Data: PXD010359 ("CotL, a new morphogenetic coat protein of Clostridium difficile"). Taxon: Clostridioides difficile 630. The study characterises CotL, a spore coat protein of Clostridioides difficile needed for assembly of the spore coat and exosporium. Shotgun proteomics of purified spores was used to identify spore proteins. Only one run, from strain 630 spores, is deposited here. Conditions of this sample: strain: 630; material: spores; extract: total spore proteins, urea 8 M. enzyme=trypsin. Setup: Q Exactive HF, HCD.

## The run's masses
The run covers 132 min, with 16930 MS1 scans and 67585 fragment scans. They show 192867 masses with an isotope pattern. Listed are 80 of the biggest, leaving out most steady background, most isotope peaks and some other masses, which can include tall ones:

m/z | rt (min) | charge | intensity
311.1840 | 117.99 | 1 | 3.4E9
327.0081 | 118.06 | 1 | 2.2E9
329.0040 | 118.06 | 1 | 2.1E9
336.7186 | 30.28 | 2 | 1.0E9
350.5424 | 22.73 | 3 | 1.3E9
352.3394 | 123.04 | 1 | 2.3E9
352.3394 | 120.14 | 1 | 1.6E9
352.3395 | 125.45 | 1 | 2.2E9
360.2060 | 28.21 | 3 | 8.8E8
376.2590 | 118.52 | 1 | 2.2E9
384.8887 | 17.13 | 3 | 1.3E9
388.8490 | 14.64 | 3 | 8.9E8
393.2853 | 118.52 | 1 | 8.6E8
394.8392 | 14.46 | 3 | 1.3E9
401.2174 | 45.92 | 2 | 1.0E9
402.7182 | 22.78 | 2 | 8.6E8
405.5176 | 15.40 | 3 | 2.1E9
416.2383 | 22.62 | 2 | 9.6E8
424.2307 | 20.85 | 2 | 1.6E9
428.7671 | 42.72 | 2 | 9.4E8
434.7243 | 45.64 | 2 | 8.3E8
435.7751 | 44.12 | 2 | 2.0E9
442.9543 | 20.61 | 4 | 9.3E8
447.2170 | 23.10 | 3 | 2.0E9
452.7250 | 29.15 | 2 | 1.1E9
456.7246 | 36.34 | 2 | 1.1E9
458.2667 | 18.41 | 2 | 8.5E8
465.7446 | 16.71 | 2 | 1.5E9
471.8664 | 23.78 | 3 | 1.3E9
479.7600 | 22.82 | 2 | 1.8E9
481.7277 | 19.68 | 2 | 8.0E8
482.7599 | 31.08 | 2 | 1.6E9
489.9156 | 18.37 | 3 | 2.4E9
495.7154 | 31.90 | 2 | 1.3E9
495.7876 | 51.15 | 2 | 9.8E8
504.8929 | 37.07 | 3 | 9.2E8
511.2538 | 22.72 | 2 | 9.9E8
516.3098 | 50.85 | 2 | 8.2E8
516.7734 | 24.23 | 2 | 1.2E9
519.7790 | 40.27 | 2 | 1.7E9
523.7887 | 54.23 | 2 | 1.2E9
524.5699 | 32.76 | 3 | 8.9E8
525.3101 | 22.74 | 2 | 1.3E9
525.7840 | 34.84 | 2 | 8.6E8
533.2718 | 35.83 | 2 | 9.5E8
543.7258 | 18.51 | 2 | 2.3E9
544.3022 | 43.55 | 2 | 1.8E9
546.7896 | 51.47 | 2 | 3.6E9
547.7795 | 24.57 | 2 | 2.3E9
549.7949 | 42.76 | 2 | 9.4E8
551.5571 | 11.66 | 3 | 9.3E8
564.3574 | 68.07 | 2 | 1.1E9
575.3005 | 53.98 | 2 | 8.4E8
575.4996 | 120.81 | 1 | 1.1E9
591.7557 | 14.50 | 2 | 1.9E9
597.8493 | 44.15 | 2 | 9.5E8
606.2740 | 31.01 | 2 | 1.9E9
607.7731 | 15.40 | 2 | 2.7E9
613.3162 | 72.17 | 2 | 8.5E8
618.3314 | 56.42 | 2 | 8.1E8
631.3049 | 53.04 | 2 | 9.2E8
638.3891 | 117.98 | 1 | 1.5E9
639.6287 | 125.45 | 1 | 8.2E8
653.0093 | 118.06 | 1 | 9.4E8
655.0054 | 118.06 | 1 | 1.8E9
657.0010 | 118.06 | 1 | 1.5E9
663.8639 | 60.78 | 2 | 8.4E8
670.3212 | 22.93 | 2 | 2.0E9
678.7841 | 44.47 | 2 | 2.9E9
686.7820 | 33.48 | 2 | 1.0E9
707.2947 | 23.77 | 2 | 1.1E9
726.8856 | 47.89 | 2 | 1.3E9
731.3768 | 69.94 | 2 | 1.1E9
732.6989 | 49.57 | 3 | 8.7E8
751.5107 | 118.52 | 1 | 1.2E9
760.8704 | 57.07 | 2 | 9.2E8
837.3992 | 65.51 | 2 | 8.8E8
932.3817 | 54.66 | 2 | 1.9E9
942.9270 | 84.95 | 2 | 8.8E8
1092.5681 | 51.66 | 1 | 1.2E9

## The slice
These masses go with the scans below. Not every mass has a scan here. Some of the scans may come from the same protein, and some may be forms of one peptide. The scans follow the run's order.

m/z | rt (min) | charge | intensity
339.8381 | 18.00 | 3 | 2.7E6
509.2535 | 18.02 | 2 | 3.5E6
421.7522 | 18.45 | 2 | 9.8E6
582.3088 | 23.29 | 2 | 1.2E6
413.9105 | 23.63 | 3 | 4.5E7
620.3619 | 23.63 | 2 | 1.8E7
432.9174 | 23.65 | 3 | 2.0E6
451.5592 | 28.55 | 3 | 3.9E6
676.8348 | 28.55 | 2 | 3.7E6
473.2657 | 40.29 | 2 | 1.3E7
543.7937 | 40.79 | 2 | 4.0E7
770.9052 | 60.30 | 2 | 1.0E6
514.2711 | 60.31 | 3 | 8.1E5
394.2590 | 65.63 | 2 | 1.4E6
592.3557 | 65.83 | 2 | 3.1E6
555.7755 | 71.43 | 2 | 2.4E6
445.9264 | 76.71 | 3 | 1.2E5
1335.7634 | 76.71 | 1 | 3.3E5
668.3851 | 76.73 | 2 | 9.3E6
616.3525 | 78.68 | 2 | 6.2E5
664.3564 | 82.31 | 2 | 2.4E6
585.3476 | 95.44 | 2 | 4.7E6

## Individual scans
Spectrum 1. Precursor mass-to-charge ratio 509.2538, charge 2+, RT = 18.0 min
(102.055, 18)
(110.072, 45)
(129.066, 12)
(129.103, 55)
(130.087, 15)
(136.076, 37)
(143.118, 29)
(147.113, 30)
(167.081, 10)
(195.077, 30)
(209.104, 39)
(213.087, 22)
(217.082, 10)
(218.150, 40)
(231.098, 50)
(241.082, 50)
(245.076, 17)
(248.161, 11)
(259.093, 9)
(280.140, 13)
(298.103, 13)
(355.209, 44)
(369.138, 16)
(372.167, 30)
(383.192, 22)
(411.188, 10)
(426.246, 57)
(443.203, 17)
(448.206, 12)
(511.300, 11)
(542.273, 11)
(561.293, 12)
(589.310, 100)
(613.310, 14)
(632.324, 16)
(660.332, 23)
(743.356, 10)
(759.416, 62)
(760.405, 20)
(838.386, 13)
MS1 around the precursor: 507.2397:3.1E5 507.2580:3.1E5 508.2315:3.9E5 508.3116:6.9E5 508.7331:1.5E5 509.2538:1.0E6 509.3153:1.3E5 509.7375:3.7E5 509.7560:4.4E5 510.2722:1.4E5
Candidate sequences: {"EEGLYAHAK": 0.99}
Source protein: Histidinol dehydrogenase (hisD, Q186D5)
What each peak is:
| m/z | ion |
|---|---|
| 589.31 | y5 |
| 759.42 | y7 |
| 426.25 | y4 |
| 129.10 | y1-18 |
| 241.08 | b2-18 |
| 231.10 | a2 |
| 110.07 | imm H |
| 355.21 | y3 |
| 218.15 | y2 |
| 209.10 | AH internal |
| 136.08 | imm Y |
| 372.17 | YAH internal |
| 147.11 | y1 |
| 102.06 | a1 |
| 443.20 | YAHA internal |
| 130.09 | y1-17 |
| 280.14 | AHA internal |
| 298.10 | b3-18 |
| 411.19 | b4-18 |
| 259.09 | b2 |

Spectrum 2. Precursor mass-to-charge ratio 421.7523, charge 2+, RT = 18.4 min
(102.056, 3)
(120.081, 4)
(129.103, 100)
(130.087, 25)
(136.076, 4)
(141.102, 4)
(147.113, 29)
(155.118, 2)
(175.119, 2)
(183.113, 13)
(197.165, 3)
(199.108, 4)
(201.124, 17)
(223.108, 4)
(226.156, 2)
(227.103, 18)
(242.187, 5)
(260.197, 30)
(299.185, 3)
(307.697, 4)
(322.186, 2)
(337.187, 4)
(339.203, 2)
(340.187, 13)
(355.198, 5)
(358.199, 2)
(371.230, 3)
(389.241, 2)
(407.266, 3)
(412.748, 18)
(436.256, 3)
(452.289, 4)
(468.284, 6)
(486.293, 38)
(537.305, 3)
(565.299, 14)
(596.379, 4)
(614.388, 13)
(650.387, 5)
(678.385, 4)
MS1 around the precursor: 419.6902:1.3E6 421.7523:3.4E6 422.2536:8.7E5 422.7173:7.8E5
Candidate sequences: {"EVKPELK": 0.99}
Source protein: Pyruvate, phosphate dikinase (ppdK, Q181Z4)
What each peak is:
| m/z | ion |
|---|---|
| 129.10 | y1-18 |
| 486.29 | y4 |
| 260.20 | y2 |
| 147.11 | y1 |
| 130.09 | y1-17 |
| 227.10 | PE internal |
| 412.75 | precursor-18(2+) |
| 201.12 | a2 |
| 565.30 | b5-18 |
| 614.39 | y5 |
| 340.19 | b3-17 |
| 468.28 | y4-18 |
| 355.20 | KPE internal |
| 242.19 | y2-18 |
| 678.39 | b6-18 |
| 199.11 | PE-28 internal |
| 307.70 | y5(2+) |
| 596.38 | y5-18 |
| 337.19 | KPE-18 internal |
| 102.06 | a1 |
| 371.23 | y3-18 |
| 436.26 | b4-18 |
| 299.19 | y5-17(2+) |
| 339.20 | b3-18 |
| 389.24 | y3 |
| 226.16 | KP internal |

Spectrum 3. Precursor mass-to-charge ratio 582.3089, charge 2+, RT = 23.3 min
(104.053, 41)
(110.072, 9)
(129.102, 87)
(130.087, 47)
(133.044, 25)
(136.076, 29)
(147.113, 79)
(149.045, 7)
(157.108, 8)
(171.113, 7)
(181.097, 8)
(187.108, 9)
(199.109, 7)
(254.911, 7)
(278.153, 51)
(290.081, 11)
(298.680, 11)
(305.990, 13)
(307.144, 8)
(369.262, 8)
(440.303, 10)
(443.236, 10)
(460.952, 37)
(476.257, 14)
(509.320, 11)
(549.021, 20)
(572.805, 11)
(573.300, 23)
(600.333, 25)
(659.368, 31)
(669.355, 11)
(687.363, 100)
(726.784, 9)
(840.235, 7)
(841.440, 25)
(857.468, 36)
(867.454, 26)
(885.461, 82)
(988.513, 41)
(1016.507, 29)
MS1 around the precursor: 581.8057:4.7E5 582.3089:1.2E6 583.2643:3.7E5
Candidate sequences: {"RIVAC(cam)SPTMK selected as M+1": 0.99}
Source protein: Histidinol dehydrogenase (hisD, Q186D5)
What each peak is:
| m/z | ion |
|---|---|
| 687.36 | b6 |
| 129.10 | y1-18 |
| 885.46 | b8 |
| 147.11 | y1 |
| 278.15 | y2 |
| 130.09 | y1-17 |
| 988.51 | y9-18 |
| 104.05 | imm M |
| 857.47 | a8 |
| 659.37 | a6 |
| 1016.51 | b9 |
| 867.45 | b8-18 |
| 133.04 | imm C(cam) |
| 600.33 | b5 |
| 573.30 | precursor-17(2+) |
| 476.26 | y4 |
| 669.36 | b6-18 |
| 572.81 | precursor-18(2+) |
| 440.30 | b4 |
| 443.24 | b8(2+) |
| 181.10 | PT-18 internal |
| 369.26 | b3 |
| 171.11 | VA internal |
| 199.11 | PT internal |

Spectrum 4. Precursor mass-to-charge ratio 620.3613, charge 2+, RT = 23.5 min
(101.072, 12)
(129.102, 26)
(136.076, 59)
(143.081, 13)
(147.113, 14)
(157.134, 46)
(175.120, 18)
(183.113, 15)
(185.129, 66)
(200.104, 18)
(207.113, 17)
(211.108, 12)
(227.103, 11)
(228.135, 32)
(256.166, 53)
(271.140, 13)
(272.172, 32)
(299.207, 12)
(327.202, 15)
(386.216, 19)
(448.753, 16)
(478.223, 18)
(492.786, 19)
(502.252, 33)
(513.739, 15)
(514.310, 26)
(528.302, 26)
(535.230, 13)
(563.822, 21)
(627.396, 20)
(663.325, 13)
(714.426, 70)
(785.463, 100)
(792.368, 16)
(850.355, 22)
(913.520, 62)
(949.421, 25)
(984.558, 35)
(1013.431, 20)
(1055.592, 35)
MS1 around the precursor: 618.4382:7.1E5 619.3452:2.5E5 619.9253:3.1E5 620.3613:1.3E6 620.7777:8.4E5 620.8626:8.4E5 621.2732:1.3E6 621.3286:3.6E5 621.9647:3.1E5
Candidate sequences: {"LAAAQASIKNPR": 0.99}
Source protein: Pyruvate, phosphate dikinase (ppdK, Q181Z4)
What each peak is:
| m/z | ion |
|---|---|
| 785.46 | y7 |
| 714.43 | y6 |
| 185.13 | b2 |
| 913.52 | y8 |
| 256.17 | b3 |
| 157.13 | a2 |
| 1055.59 | y10 |
| 984.56 | y9 |
| 272.17 | y2 |
| 528.30 | y10(2+) |
| 514.31 | y4 |
| 563.82 | y11(2+) |
| 627.40 | y5 |
| 492.79 | y9(2+) |
| 386.22 | y3 |
| 175.12 | y1 |
| 200.10 | AQ internal |
| 448.75 | y8-17(2+) |
| 327.20 | b4 |
| 143.08 | AA internal |
| 271.14 | AAQ internal |
| 101.07 | imm Q |
| 299.21 | a4 |

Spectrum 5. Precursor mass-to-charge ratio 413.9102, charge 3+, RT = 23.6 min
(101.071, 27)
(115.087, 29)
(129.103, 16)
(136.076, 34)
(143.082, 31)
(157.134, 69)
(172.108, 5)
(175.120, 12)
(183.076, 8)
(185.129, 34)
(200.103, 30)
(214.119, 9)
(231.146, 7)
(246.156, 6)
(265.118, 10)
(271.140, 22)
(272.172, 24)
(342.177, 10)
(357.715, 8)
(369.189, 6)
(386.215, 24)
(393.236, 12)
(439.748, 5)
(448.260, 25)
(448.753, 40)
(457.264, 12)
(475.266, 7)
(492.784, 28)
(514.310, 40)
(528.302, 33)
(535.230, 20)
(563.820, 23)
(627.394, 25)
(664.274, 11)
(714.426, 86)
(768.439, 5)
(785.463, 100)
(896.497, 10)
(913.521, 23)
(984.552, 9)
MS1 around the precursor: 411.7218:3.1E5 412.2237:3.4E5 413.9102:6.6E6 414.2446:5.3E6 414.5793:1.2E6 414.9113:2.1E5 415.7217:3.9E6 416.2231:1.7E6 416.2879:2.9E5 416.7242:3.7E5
The same neutral mass as scan 4, at another charge and at about the same time. The peaks in common include scan 4's y5, y6, y7, y8, y9, y9(2+), y10(2+) and y11(2+).
Candidate sequences: {"LAAAQASIKNPR": 0.99}
Source protein: Pyruvate, phosphate dikinase (ppdK, Q181Z4)
What each peak is:
| m/z | ion |
|---|---|
| 785.46 | y7 |
| 714.43 | y6 |
| 157.13 | a2 |
| 448.75 | y8-17(2+) |
| 514.31 | y4 |
| 185.13 | b2 |
| 528.30 | y10(2+) |
| 143.08 | AA internal |
| 200.10 | AQ internal |
| 115.09 | AA-28 internal |
| 492.78 | y9(2+) |
| 101.07 | imm Q |
| 448.26 | y8-18(2+) |
| 627.39 | y5 |
| 386.22 | y3 |
| 272.17 | y2 |
| 913.52 | y8 |
| 563.82 | y11(2+) |
| 271.14 | AAQ internal |
| 457.26 | y8(2+) |
| 393.24 | y7(2+) |
| 175.12 | y1 |
| 342.18 | AAAQ internal |
| 896.50 | y8-17 |
| 214.12 | AAA internal |
| 984.55 | y9 |
| 357.72 | y6(2+) |
| 369.19 | y3-17 |
| 172.11 | AQ-28 internal |
| 768.44 | y7-17 |

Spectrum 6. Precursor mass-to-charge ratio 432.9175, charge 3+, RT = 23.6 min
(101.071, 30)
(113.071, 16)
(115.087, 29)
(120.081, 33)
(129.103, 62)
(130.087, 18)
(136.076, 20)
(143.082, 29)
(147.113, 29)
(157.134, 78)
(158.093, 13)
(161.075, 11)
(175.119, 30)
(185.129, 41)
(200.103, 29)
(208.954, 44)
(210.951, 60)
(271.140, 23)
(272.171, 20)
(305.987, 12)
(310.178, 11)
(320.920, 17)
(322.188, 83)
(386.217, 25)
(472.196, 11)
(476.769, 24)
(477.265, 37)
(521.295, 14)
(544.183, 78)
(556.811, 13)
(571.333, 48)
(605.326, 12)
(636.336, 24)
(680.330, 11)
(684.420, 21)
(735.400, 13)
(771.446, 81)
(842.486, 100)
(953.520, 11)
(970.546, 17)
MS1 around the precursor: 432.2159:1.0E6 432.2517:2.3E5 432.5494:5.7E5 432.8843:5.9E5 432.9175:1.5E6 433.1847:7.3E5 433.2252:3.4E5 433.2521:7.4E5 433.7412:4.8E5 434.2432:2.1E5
Against scan 5, the neutral mass is about 57.02 Da heavier. Recurring here: scan 5's b2, y1, y2 and y3. Moved by the same mass: that scan's y4 to 571.33, y5 to 684.42, y6 to 771.45, y7 to 842.49, y8 to 970.55.
Candidate sequences: {"LAAAQASIK(cam)NPR": 0.90}
Source protein: Pyruvate, phosphate dikinase (ppdK, Q181Z4)
What each peak is:
| m/z | ion |
|---|---|
| 842.49 | y7 |
| 771.45 | y6 |
| 157.13 | a2 |
| 571.33 | y4 |
| 185.13 | b2 |
| 477.27 | y8-17(2+) |
| 175.12 | y1 |
| 101.07 | imm Q |
| 115.09 | AA-28 internal |
| 143.08 | AA internal |
| 200.10 | AQ internal |
| 386.22 | y3 |
| 476.77 | y8-18(2+) |
| 271.14 | AAQ internal |
| 684.42 | y5 |
| 272.17 | y2 |
| 970.55 | y8 |
| 521.30 | y9(2+) |
| 158.09 | y1-17 |
| 556.81 | y10(2+) |
| 953.52 | y8-17 |

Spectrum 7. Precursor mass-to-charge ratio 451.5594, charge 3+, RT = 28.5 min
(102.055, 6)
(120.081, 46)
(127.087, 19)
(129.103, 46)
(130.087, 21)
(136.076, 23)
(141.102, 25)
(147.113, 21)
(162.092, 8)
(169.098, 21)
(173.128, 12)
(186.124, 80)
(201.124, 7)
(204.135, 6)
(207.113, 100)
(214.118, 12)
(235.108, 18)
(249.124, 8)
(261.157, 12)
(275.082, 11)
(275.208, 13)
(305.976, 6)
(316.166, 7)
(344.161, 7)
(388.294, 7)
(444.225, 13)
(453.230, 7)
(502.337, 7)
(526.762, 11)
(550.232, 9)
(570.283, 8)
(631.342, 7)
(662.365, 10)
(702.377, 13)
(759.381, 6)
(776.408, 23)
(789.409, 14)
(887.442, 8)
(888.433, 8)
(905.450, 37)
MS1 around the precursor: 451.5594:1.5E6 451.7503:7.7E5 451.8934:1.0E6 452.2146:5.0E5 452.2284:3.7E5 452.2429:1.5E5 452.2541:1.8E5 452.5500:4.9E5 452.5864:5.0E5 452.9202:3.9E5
Candidate sequences: {"NVSFENC(cam)NLKK": 0.99}
Source protein: Pentapeptide repeat-containing protein (CD630_27030, Q183D8)
What each peak is:
| m/z | ion |
|---|---|
| 207.11 | SF-28 internal |
| 186.12 | a2 |
| 129.10 | y1-18 |
| 120.08 | imm F |
| 905.45 | y7 |
| 776.41 | y6 |
| 147.11 | y1 |
| 130.09 | y1-17 |
| 235.11 | SF internal |
| 444.23 | y7-18(2+) |
| 275.21 | y2 |
| 214.12 | b2 |
| 526.76 | y8(2+) |
| 275.08 | NC(cam) internal |
| 662.37 | y5 |
| 888.43 | y7-17 |
| 570.28 | y9(2+) |
| 887.44 | y7-18 |
| 502.34 | y4 |
| 453.23 | y7(2+) |
| 388.29 | y3 |
| 102.06 | imm E |
| 759.38 | y6-17 |

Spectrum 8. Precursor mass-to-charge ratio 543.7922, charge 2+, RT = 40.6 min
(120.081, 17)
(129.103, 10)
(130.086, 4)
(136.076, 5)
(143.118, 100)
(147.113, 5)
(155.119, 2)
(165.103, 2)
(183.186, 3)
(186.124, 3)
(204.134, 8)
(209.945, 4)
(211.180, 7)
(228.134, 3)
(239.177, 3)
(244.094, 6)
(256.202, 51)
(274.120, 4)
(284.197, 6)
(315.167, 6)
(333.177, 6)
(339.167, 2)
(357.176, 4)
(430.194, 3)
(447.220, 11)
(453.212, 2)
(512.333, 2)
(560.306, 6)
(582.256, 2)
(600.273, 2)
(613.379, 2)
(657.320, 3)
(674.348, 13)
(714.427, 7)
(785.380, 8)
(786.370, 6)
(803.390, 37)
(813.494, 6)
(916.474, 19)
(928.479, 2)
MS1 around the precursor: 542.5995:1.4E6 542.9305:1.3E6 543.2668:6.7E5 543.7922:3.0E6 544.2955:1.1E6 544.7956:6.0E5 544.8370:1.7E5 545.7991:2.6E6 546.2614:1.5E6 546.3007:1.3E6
Candidate sequences: {"IGIENGENLK": 0.65, "IIGENGENLK": 0.10, "anything else": 0.25}
What each peak is for the leading candidate:
| m/z | ion |
|---|---|
| 143.12 | a2 |
| 256.20 | a3 |
| 803.39 | y7 |
| 916.47 | y8 |
| 674.35 | y6 |
| 129.10 | y1-18 |
| 785.38 | y7-18 |
| 560.31 | y5 |
| 244.09 | EN internal |
| 786.37 | y7-17 |
| 284.20 | b3 |
| 147.11 | y1 |
| 357.18 | IEN internal |
| 130.09 | y1-17 |
| 228.13 | NL internal |
| 657.32 | y6-17 |
| 339.17 | IEN-18 internal |

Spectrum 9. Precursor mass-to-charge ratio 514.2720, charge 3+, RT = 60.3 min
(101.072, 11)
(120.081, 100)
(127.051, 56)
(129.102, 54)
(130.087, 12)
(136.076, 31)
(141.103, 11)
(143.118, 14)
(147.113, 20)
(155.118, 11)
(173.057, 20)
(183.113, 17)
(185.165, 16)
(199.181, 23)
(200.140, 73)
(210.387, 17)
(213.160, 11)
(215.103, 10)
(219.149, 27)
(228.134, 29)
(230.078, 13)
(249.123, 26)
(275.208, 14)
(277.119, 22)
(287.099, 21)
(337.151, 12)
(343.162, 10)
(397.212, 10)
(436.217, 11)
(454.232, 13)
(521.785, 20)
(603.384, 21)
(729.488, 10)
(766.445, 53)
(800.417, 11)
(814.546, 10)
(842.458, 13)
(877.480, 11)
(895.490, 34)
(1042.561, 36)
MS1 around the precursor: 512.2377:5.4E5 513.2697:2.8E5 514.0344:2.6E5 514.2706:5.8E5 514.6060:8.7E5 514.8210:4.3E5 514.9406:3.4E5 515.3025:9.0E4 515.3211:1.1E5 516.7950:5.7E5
Candidate sequences: {"GDNLVFEYTNLKK": 0.99}
Source protein: Pentapeptide repeat-containing protein (CD630_27030, Q183D8)
What each peak is:
| m/z | ion |
|---|---|
| 120.08 | imm F |
| 200.14 | NL-28 internal |
| 129.10 | y1-18 |
| 766.45 | y6 |
| 1042.56 | y8 |
| 895.49 | y7 |
| 136.08 | imm Y |
| 228.13 | NL internal |
| 249.12 | FE-28 internal |
| 277.12 | FE internal |
| 603.38 | y5 |
| 287.10 | b3 |
| 173.06 | b2 |
| 521.79 | y8(2+) |
| 147.11 | y1 |
| 185.17 | LV-28 internal |
| 275.21 | y2 |
| 230.08 | DN internal |
| 130.09 | y1-17 |
| 213.16 | LV internal |
| 877.48 | y7-18 |
| 343.16 | DNL internal |

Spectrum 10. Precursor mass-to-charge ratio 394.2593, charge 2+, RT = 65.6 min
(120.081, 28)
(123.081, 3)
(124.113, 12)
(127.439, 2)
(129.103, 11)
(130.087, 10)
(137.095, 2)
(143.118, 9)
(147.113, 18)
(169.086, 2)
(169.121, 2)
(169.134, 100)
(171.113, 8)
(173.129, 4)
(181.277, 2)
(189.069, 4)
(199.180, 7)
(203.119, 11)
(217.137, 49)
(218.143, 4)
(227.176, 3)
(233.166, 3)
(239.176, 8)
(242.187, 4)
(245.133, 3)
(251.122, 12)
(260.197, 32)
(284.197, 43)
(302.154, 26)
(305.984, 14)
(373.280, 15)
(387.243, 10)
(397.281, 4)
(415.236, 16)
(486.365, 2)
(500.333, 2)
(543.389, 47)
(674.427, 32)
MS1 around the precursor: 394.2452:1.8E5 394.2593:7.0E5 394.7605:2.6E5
Candidate sequences: {"LMGIIIK": 0.99}
Source protein: Pentapeptide repeat-containing protein (CD630_27030, Q183D8)
What each peak is:
| m/z | ion |
|---|---|
| 217.14 | a2 |
| 543.39 | y5 |
| 284.20 | GII internal |
| 674.43 | y6 |
| 260.20 | y2 |
| 302.15 | b3 |
| 147.11 | y1 |
| 415.24 | b4 |
| 373.28 | y3 |
| 129.10 | y1-18 |
| 130.09 | y1-17 |
| 387.24 | a4 |
| 143.12 | GI-28 internal |
| 171.11 | GI internal |
| 199.18 | II-28 internal |
| 397.28 | GIII internal |
| 242.19 | y2-18 |
| 189.07 | MG internal |
| 245.13 | b2 |
| 227.18 | II internal |
| 486.37 | y4 |

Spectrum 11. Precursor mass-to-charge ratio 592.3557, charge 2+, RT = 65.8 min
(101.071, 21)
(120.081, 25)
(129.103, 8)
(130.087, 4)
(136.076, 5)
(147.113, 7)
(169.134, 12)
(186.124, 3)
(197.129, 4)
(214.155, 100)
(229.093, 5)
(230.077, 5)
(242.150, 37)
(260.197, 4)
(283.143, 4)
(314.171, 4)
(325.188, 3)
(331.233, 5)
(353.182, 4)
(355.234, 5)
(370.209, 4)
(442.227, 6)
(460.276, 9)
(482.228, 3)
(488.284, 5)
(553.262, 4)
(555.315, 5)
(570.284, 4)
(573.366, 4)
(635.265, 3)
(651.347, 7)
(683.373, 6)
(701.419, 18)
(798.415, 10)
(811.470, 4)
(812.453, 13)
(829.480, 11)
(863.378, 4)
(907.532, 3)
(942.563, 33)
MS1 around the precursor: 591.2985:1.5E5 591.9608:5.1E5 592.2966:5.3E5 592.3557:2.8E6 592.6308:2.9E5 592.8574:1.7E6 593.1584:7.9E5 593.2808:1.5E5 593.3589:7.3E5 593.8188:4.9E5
Candidate sequences: {"(cam)-AIIQGAIEAIK": 0.70, "anything else": 0.30}
Source protein: Pyruvate, phosphate dikinase (ppdK, Q181Z4), if the peptide is right
What each peak is:
| m/z | ion |
|---|---|
| 214.16 | a2 |
| 242.15 | b2 |
| 942.56 | y9 |
| 101.07 | a1 |
| 701.42 | y7 |
| 812.45 | y8-17 |
| 829.48 | y8 |
| 460.28 | y4 |
| 129.10 | y1-18 |
| 147.11 | y1 |
| 331.23 | y3 |
| 355.23 | b3 |
| 370.21 | IQGA internal |
| 130.09 | y1-17 |
| 260.20 | y2 |
| 573.37 | y5 |
| 811.47 | y8-18 |
| 314.17 | AIE internal |

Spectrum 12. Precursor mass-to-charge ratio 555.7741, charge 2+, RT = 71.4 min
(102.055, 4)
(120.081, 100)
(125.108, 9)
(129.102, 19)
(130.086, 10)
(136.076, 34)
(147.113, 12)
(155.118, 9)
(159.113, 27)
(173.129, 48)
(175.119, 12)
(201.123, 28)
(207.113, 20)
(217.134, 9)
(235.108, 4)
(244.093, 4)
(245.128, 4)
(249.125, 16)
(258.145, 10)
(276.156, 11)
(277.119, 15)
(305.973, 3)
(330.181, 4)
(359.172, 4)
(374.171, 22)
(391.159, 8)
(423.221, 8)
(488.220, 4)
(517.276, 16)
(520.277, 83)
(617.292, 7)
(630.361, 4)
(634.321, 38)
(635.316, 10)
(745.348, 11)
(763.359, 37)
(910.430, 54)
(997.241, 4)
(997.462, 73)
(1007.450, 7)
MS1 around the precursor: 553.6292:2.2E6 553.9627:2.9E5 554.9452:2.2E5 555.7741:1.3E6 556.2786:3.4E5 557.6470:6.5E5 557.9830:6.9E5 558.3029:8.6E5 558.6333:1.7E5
Candidate sequences: {"LSFENPFEK": 0.99}
Source protein: Histidinol dehydrogenase (hisD, Q186D5)
What each peak is:
| m/z | ion |
|---|---|
| 120.08 | imm F |
| 520.28 | y4 |
| 997.46 | y8 |
| 910.43 | y7 |
| 173.13 | a2 |
| 634.32 | y5 |
| 763.36 | y6 |
| 201.12 | b2 |
| 374.17 | PFE internal |
| 207.11 | SF-28 internal |
| 129.10 | y1-18 |
| 249.13 | FE-28 internal |
| 277.12 | FE internal |
| 147.11 | y1 |
| 276.16 | y2 |
| 745.35 | y6-18 |
| 130.09 | y1-17 |
| 258.15 | y2-18 |
| 217.13 | PF-28 internal |
| 423.22 | y3 |
| 391.16 | FEN internal |
| 617.29 | y5-17 |
| 359.17 | NPF internal |
| 244.09 | EN internal |
| 102.06 | imm E |
| 245.13 | PF internal |
| 235.11 | SF internal |
| 330.18 | b3-18 |

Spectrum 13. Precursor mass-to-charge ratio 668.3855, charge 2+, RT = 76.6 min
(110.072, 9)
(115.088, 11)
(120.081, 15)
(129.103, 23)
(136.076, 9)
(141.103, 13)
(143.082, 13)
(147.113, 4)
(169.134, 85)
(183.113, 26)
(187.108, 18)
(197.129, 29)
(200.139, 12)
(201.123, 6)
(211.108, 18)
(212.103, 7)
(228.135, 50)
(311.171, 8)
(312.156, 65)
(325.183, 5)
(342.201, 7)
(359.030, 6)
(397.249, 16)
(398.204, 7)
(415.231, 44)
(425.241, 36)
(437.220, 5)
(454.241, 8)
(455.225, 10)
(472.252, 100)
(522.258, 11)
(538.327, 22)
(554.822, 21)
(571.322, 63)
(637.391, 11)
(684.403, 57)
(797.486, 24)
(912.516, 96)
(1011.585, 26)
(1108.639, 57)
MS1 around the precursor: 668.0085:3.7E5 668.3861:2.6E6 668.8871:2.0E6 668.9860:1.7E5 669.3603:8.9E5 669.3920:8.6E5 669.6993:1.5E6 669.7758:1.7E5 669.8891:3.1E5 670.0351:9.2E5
Candidate sequences: {"INPVDIIVGPGNK": 0.99}
Source protein: Histidinol dehydrogenase (hisD, Q186D5)
What each peak is:
| m/z | ion |
|---|---|
| 472.25 | y5 |
| 912.52 | y9 |
| 169.13 | PV-28 internal |
| 312.16 | PVD internal |
| 571.32 | y6 |
| 684.40 | y7 |
| 1108.64 | y11 |
| 228.14 | b2 |
| 415.23 | y4 |
| 425.24 | PVDI internal |
| 197.13 | PV internal |
| 1011.59 | y10 |
| 797.49 | y8 |
| 129.10 | y1-18 |
| 538.33 | PVDII internal |
| 554.82 | y11(2+) |
| 211.11 | b2-17 |
| 200.14 | a2 |
| 522.26 | b5-17 |
| 637.39 | PVDIIV internal |
| 455.23 | y5-17 |
| 311.17 | NPV internal |
| 212.10 | NP internal |
| 398.20 | y4-17 |
| 342.20 | DII internal |
| 147.11 | y1 |

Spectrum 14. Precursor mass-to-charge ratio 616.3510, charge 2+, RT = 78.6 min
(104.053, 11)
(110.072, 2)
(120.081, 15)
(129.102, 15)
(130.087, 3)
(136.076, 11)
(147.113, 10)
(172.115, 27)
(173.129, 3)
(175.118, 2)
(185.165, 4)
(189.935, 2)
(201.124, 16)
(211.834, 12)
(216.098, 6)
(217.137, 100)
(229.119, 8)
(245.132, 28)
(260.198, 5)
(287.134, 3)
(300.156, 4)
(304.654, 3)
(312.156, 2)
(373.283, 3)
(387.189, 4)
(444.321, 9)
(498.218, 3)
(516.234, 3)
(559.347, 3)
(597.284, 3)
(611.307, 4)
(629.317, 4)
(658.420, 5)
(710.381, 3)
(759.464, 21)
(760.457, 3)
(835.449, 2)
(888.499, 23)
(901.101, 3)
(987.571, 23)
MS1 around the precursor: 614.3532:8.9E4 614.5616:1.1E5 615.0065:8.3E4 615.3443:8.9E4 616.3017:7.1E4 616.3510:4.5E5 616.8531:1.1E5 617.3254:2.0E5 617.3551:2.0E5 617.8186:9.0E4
Candidate sequences: {"MIVETVDAIIK": 0.99}
Source protein: Pyruvate, phosphate dikinase (ppdK, Q181Z4)
What each peak is:
| m/z | ion |
|---|---|
| 217.14 | a2 |
| 245.13 | b2 |
| 888.50 | y8 |
| 987.57 | y9 |
| 759.46 | y7 |
| 201.12 | TV internal |
| 129.10 | y1-18 |
| 104.05 | imm M |
| 147.11 | y1 |
| 444.32 | y4 |
| 229.12 | VE internal |
| 260.20 | y2 |
| 658.42 | y6 |
| 387.19 | TVDA internal |
| 300.16 | DAI internal |
| 130.09 | y1-17 |
| 559.35 | y5 |
| 173.13 | TV-28 internal |
| 373.28 | y3 |

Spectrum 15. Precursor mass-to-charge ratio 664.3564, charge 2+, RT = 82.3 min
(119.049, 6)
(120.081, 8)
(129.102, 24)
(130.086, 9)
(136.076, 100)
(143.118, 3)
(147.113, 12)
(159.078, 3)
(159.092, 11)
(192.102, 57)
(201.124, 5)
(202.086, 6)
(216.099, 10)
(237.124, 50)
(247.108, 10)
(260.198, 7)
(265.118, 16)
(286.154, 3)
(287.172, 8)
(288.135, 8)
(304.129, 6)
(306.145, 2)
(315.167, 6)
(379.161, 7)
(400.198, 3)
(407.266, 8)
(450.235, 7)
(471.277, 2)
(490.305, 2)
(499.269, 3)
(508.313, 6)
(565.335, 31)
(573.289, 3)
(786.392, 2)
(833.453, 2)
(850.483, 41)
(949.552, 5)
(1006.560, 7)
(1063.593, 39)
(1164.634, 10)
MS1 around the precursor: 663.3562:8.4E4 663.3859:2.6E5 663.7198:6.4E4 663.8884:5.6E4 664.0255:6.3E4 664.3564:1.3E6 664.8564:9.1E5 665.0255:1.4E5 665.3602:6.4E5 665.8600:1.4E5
Candidate sequences: {"YTGGVWVGTFIK": 0.99}
Source protein: Histidinol dehydrogenase (hisD, Q186D5)
What each peak is:
| m/z | ion |
|---|---|
| 136.08 | imm Y |
| 237.12 | a2 |
| 850.48 | y7 |
| 1063.59 | y10 |
| 565.34 | y5 |
| 129.10 | y1-18 |
| 265.12 | b2 |
| 147.11 | y1 |
| 159.09 | imm W |
| 1164.63 | y11 |
| 216.10 | TGG internal |
| 247.11 | b2-18 |
| 130.09 | y1-17 |
| 288.14 | GTF-18 internal |
| 120.08 | imm F |
| 407.27 | y3 |
| 379.16 | b4 |
| 260.20 | y2 |
| 304.13 | b3-18 |
| 315.17 | TGGV internal |
| 508.31 | y4 |
| 949.55 | y8 |
| 159.08 | TG internal |
| 286.15 | VW internal |
| 400.20 | GGVW internal |
| 490.31 | y4-18 |
| 306.15 | GTF internal |
| 833.45 | y7-17 |

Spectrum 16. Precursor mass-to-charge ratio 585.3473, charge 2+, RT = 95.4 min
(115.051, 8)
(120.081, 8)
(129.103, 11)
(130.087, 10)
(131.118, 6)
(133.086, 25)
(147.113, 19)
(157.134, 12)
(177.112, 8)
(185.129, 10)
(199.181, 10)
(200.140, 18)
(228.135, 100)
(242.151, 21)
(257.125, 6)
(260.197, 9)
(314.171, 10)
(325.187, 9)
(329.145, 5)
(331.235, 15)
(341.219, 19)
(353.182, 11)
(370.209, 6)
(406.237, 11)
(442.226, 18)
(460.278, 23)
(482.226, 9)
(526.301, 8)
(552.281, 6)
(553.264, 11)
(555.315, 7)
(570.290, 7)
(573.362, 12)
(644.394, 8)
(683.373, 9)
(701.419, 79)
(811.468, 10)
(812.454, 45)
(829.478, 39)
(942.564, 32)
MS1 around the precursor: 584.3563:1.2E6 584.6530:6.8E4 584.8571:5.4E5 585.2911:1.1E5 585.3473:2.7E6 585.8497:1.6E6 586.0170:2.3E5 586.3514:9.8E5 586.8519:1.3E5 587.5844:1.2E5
Candidate sequences: {"(carb)-AIIQGAIEAIK": 0.90}
Source protein: Pyruvate, phosphate dikinase (ppdK, Q181Z4)
What each peak is:
| m/z | ion |
|---|---|
| 228.14 | b2 |
| 701.42 | y7 |
| 812.45 | y8-17 |
| 829.48 | y8 |
| 942.56 | y9 |
| 460.28 | y4 |
| 242.15 | IQ internal |
| 147.11 | y1 |
| 341.22 | b3 |
| 200.14 | a2 |
| 331.24 | y3 |
| 157.13 | AI-28 internal |
| 573.36 | y5 |
| 406.24 | y8-18(2+) |
| 129.10 | y1-18 |
| 130.09 | y1-17 |
| 811.47 | y8-18 |
| 185.13 | AI internal |
| 314.17 | AIE internal |
| 260.20 | y2 |
| 644.39 | y6 |
| 526.30 | b5 |
| 115.05 | b1 |
| 370.21 | IQGA internal |
| 257.13 | QGA internal |

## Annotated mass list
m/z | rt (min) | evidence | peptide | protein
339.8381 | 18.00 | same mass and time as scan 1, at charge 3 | EEGLYAHAK | hisD
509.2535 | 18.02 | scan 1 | EEGLYAHAK | hisD
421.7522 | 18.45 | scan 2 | EVKPELK | ppdK
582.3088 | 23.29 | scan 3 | RIVAC(cam)SPTMK selected as M+1 | hisD
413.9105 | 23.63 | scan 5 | LAAAQASIKNPR | ppdK
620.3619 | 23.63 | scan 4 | LAAAQASIKNPR | ppdK
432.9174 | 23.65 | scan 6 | LAAAQASIK(cam)NPR | ppdK
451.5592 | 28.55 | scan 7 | NVSFENC(cam)NLKK | Pentapeptide repeat-containing protein (Q183D8)
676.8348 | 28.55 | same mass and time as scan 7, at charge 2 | NVSFENC(cam)NLKK | Pentapeptide repeat-containing protein (Q183D8)
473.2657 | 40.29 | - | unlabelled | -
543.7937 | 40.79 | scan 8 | IGIENGENLK (uncertain) | -
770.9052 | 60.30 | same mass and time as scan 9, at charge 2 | GDNLVFEYTNLKK | Pentapeptide repeat-containing protein (Q183D8)
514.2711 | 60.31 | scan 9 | GDNLVFEYTNLKK | Pentapeptide repeat-containing protein (Q183D8)
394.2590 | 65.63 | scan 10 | LMGIIIK | Pentapeptide repeat-containing protein (Q183D8)
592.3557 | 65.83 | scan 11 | (cam)-AIIQGAIEAIK (uncertain) | ppdK, if the peptide is right
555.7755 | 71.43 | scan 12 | LSFENPFEK | hisD
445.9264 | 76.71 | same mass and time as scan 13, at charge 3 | INPVDIIVGPGNK | hisD
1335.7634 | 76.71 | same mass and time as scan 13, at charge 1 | INPVDIIVGPGNK | hisD
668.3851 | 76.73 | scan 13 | INPVDIIVGPGNK | hisD
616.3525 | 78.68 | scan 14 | MIVETVDAIIK | ppdK
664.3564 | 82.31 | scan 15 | YTGGVWVGTFIK | hisD
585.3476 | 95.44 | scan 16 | (carb)-AIIQGAIEAIK | ppdK

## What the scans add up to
- Scans 1, 3, 12, 13 and 15: 5 peptides of Histidinol dehydrogenase (hisD, Q186D5). These scans cover residues 90-98, 145-154, 194-206, 369-380 and 405-413 of its 421 residues.
- Scans 2, 4, 5, 6, 14 and 16: 4 peptides of Pyruvate, phosphate dikinase (ppdK, Q181Z4). These scans cover residues 684-694, 720-730, 821-827 and 864-875 of its 875 residues. Scan 11 may belong here too.
- Scans 7, 9 and 10: 3 peptides of Pentapeptide repeat-containing protein (CD630_27030, Q183D8). These scans cover residues 62-72, 155-167 and 211-217 of its 217 residues.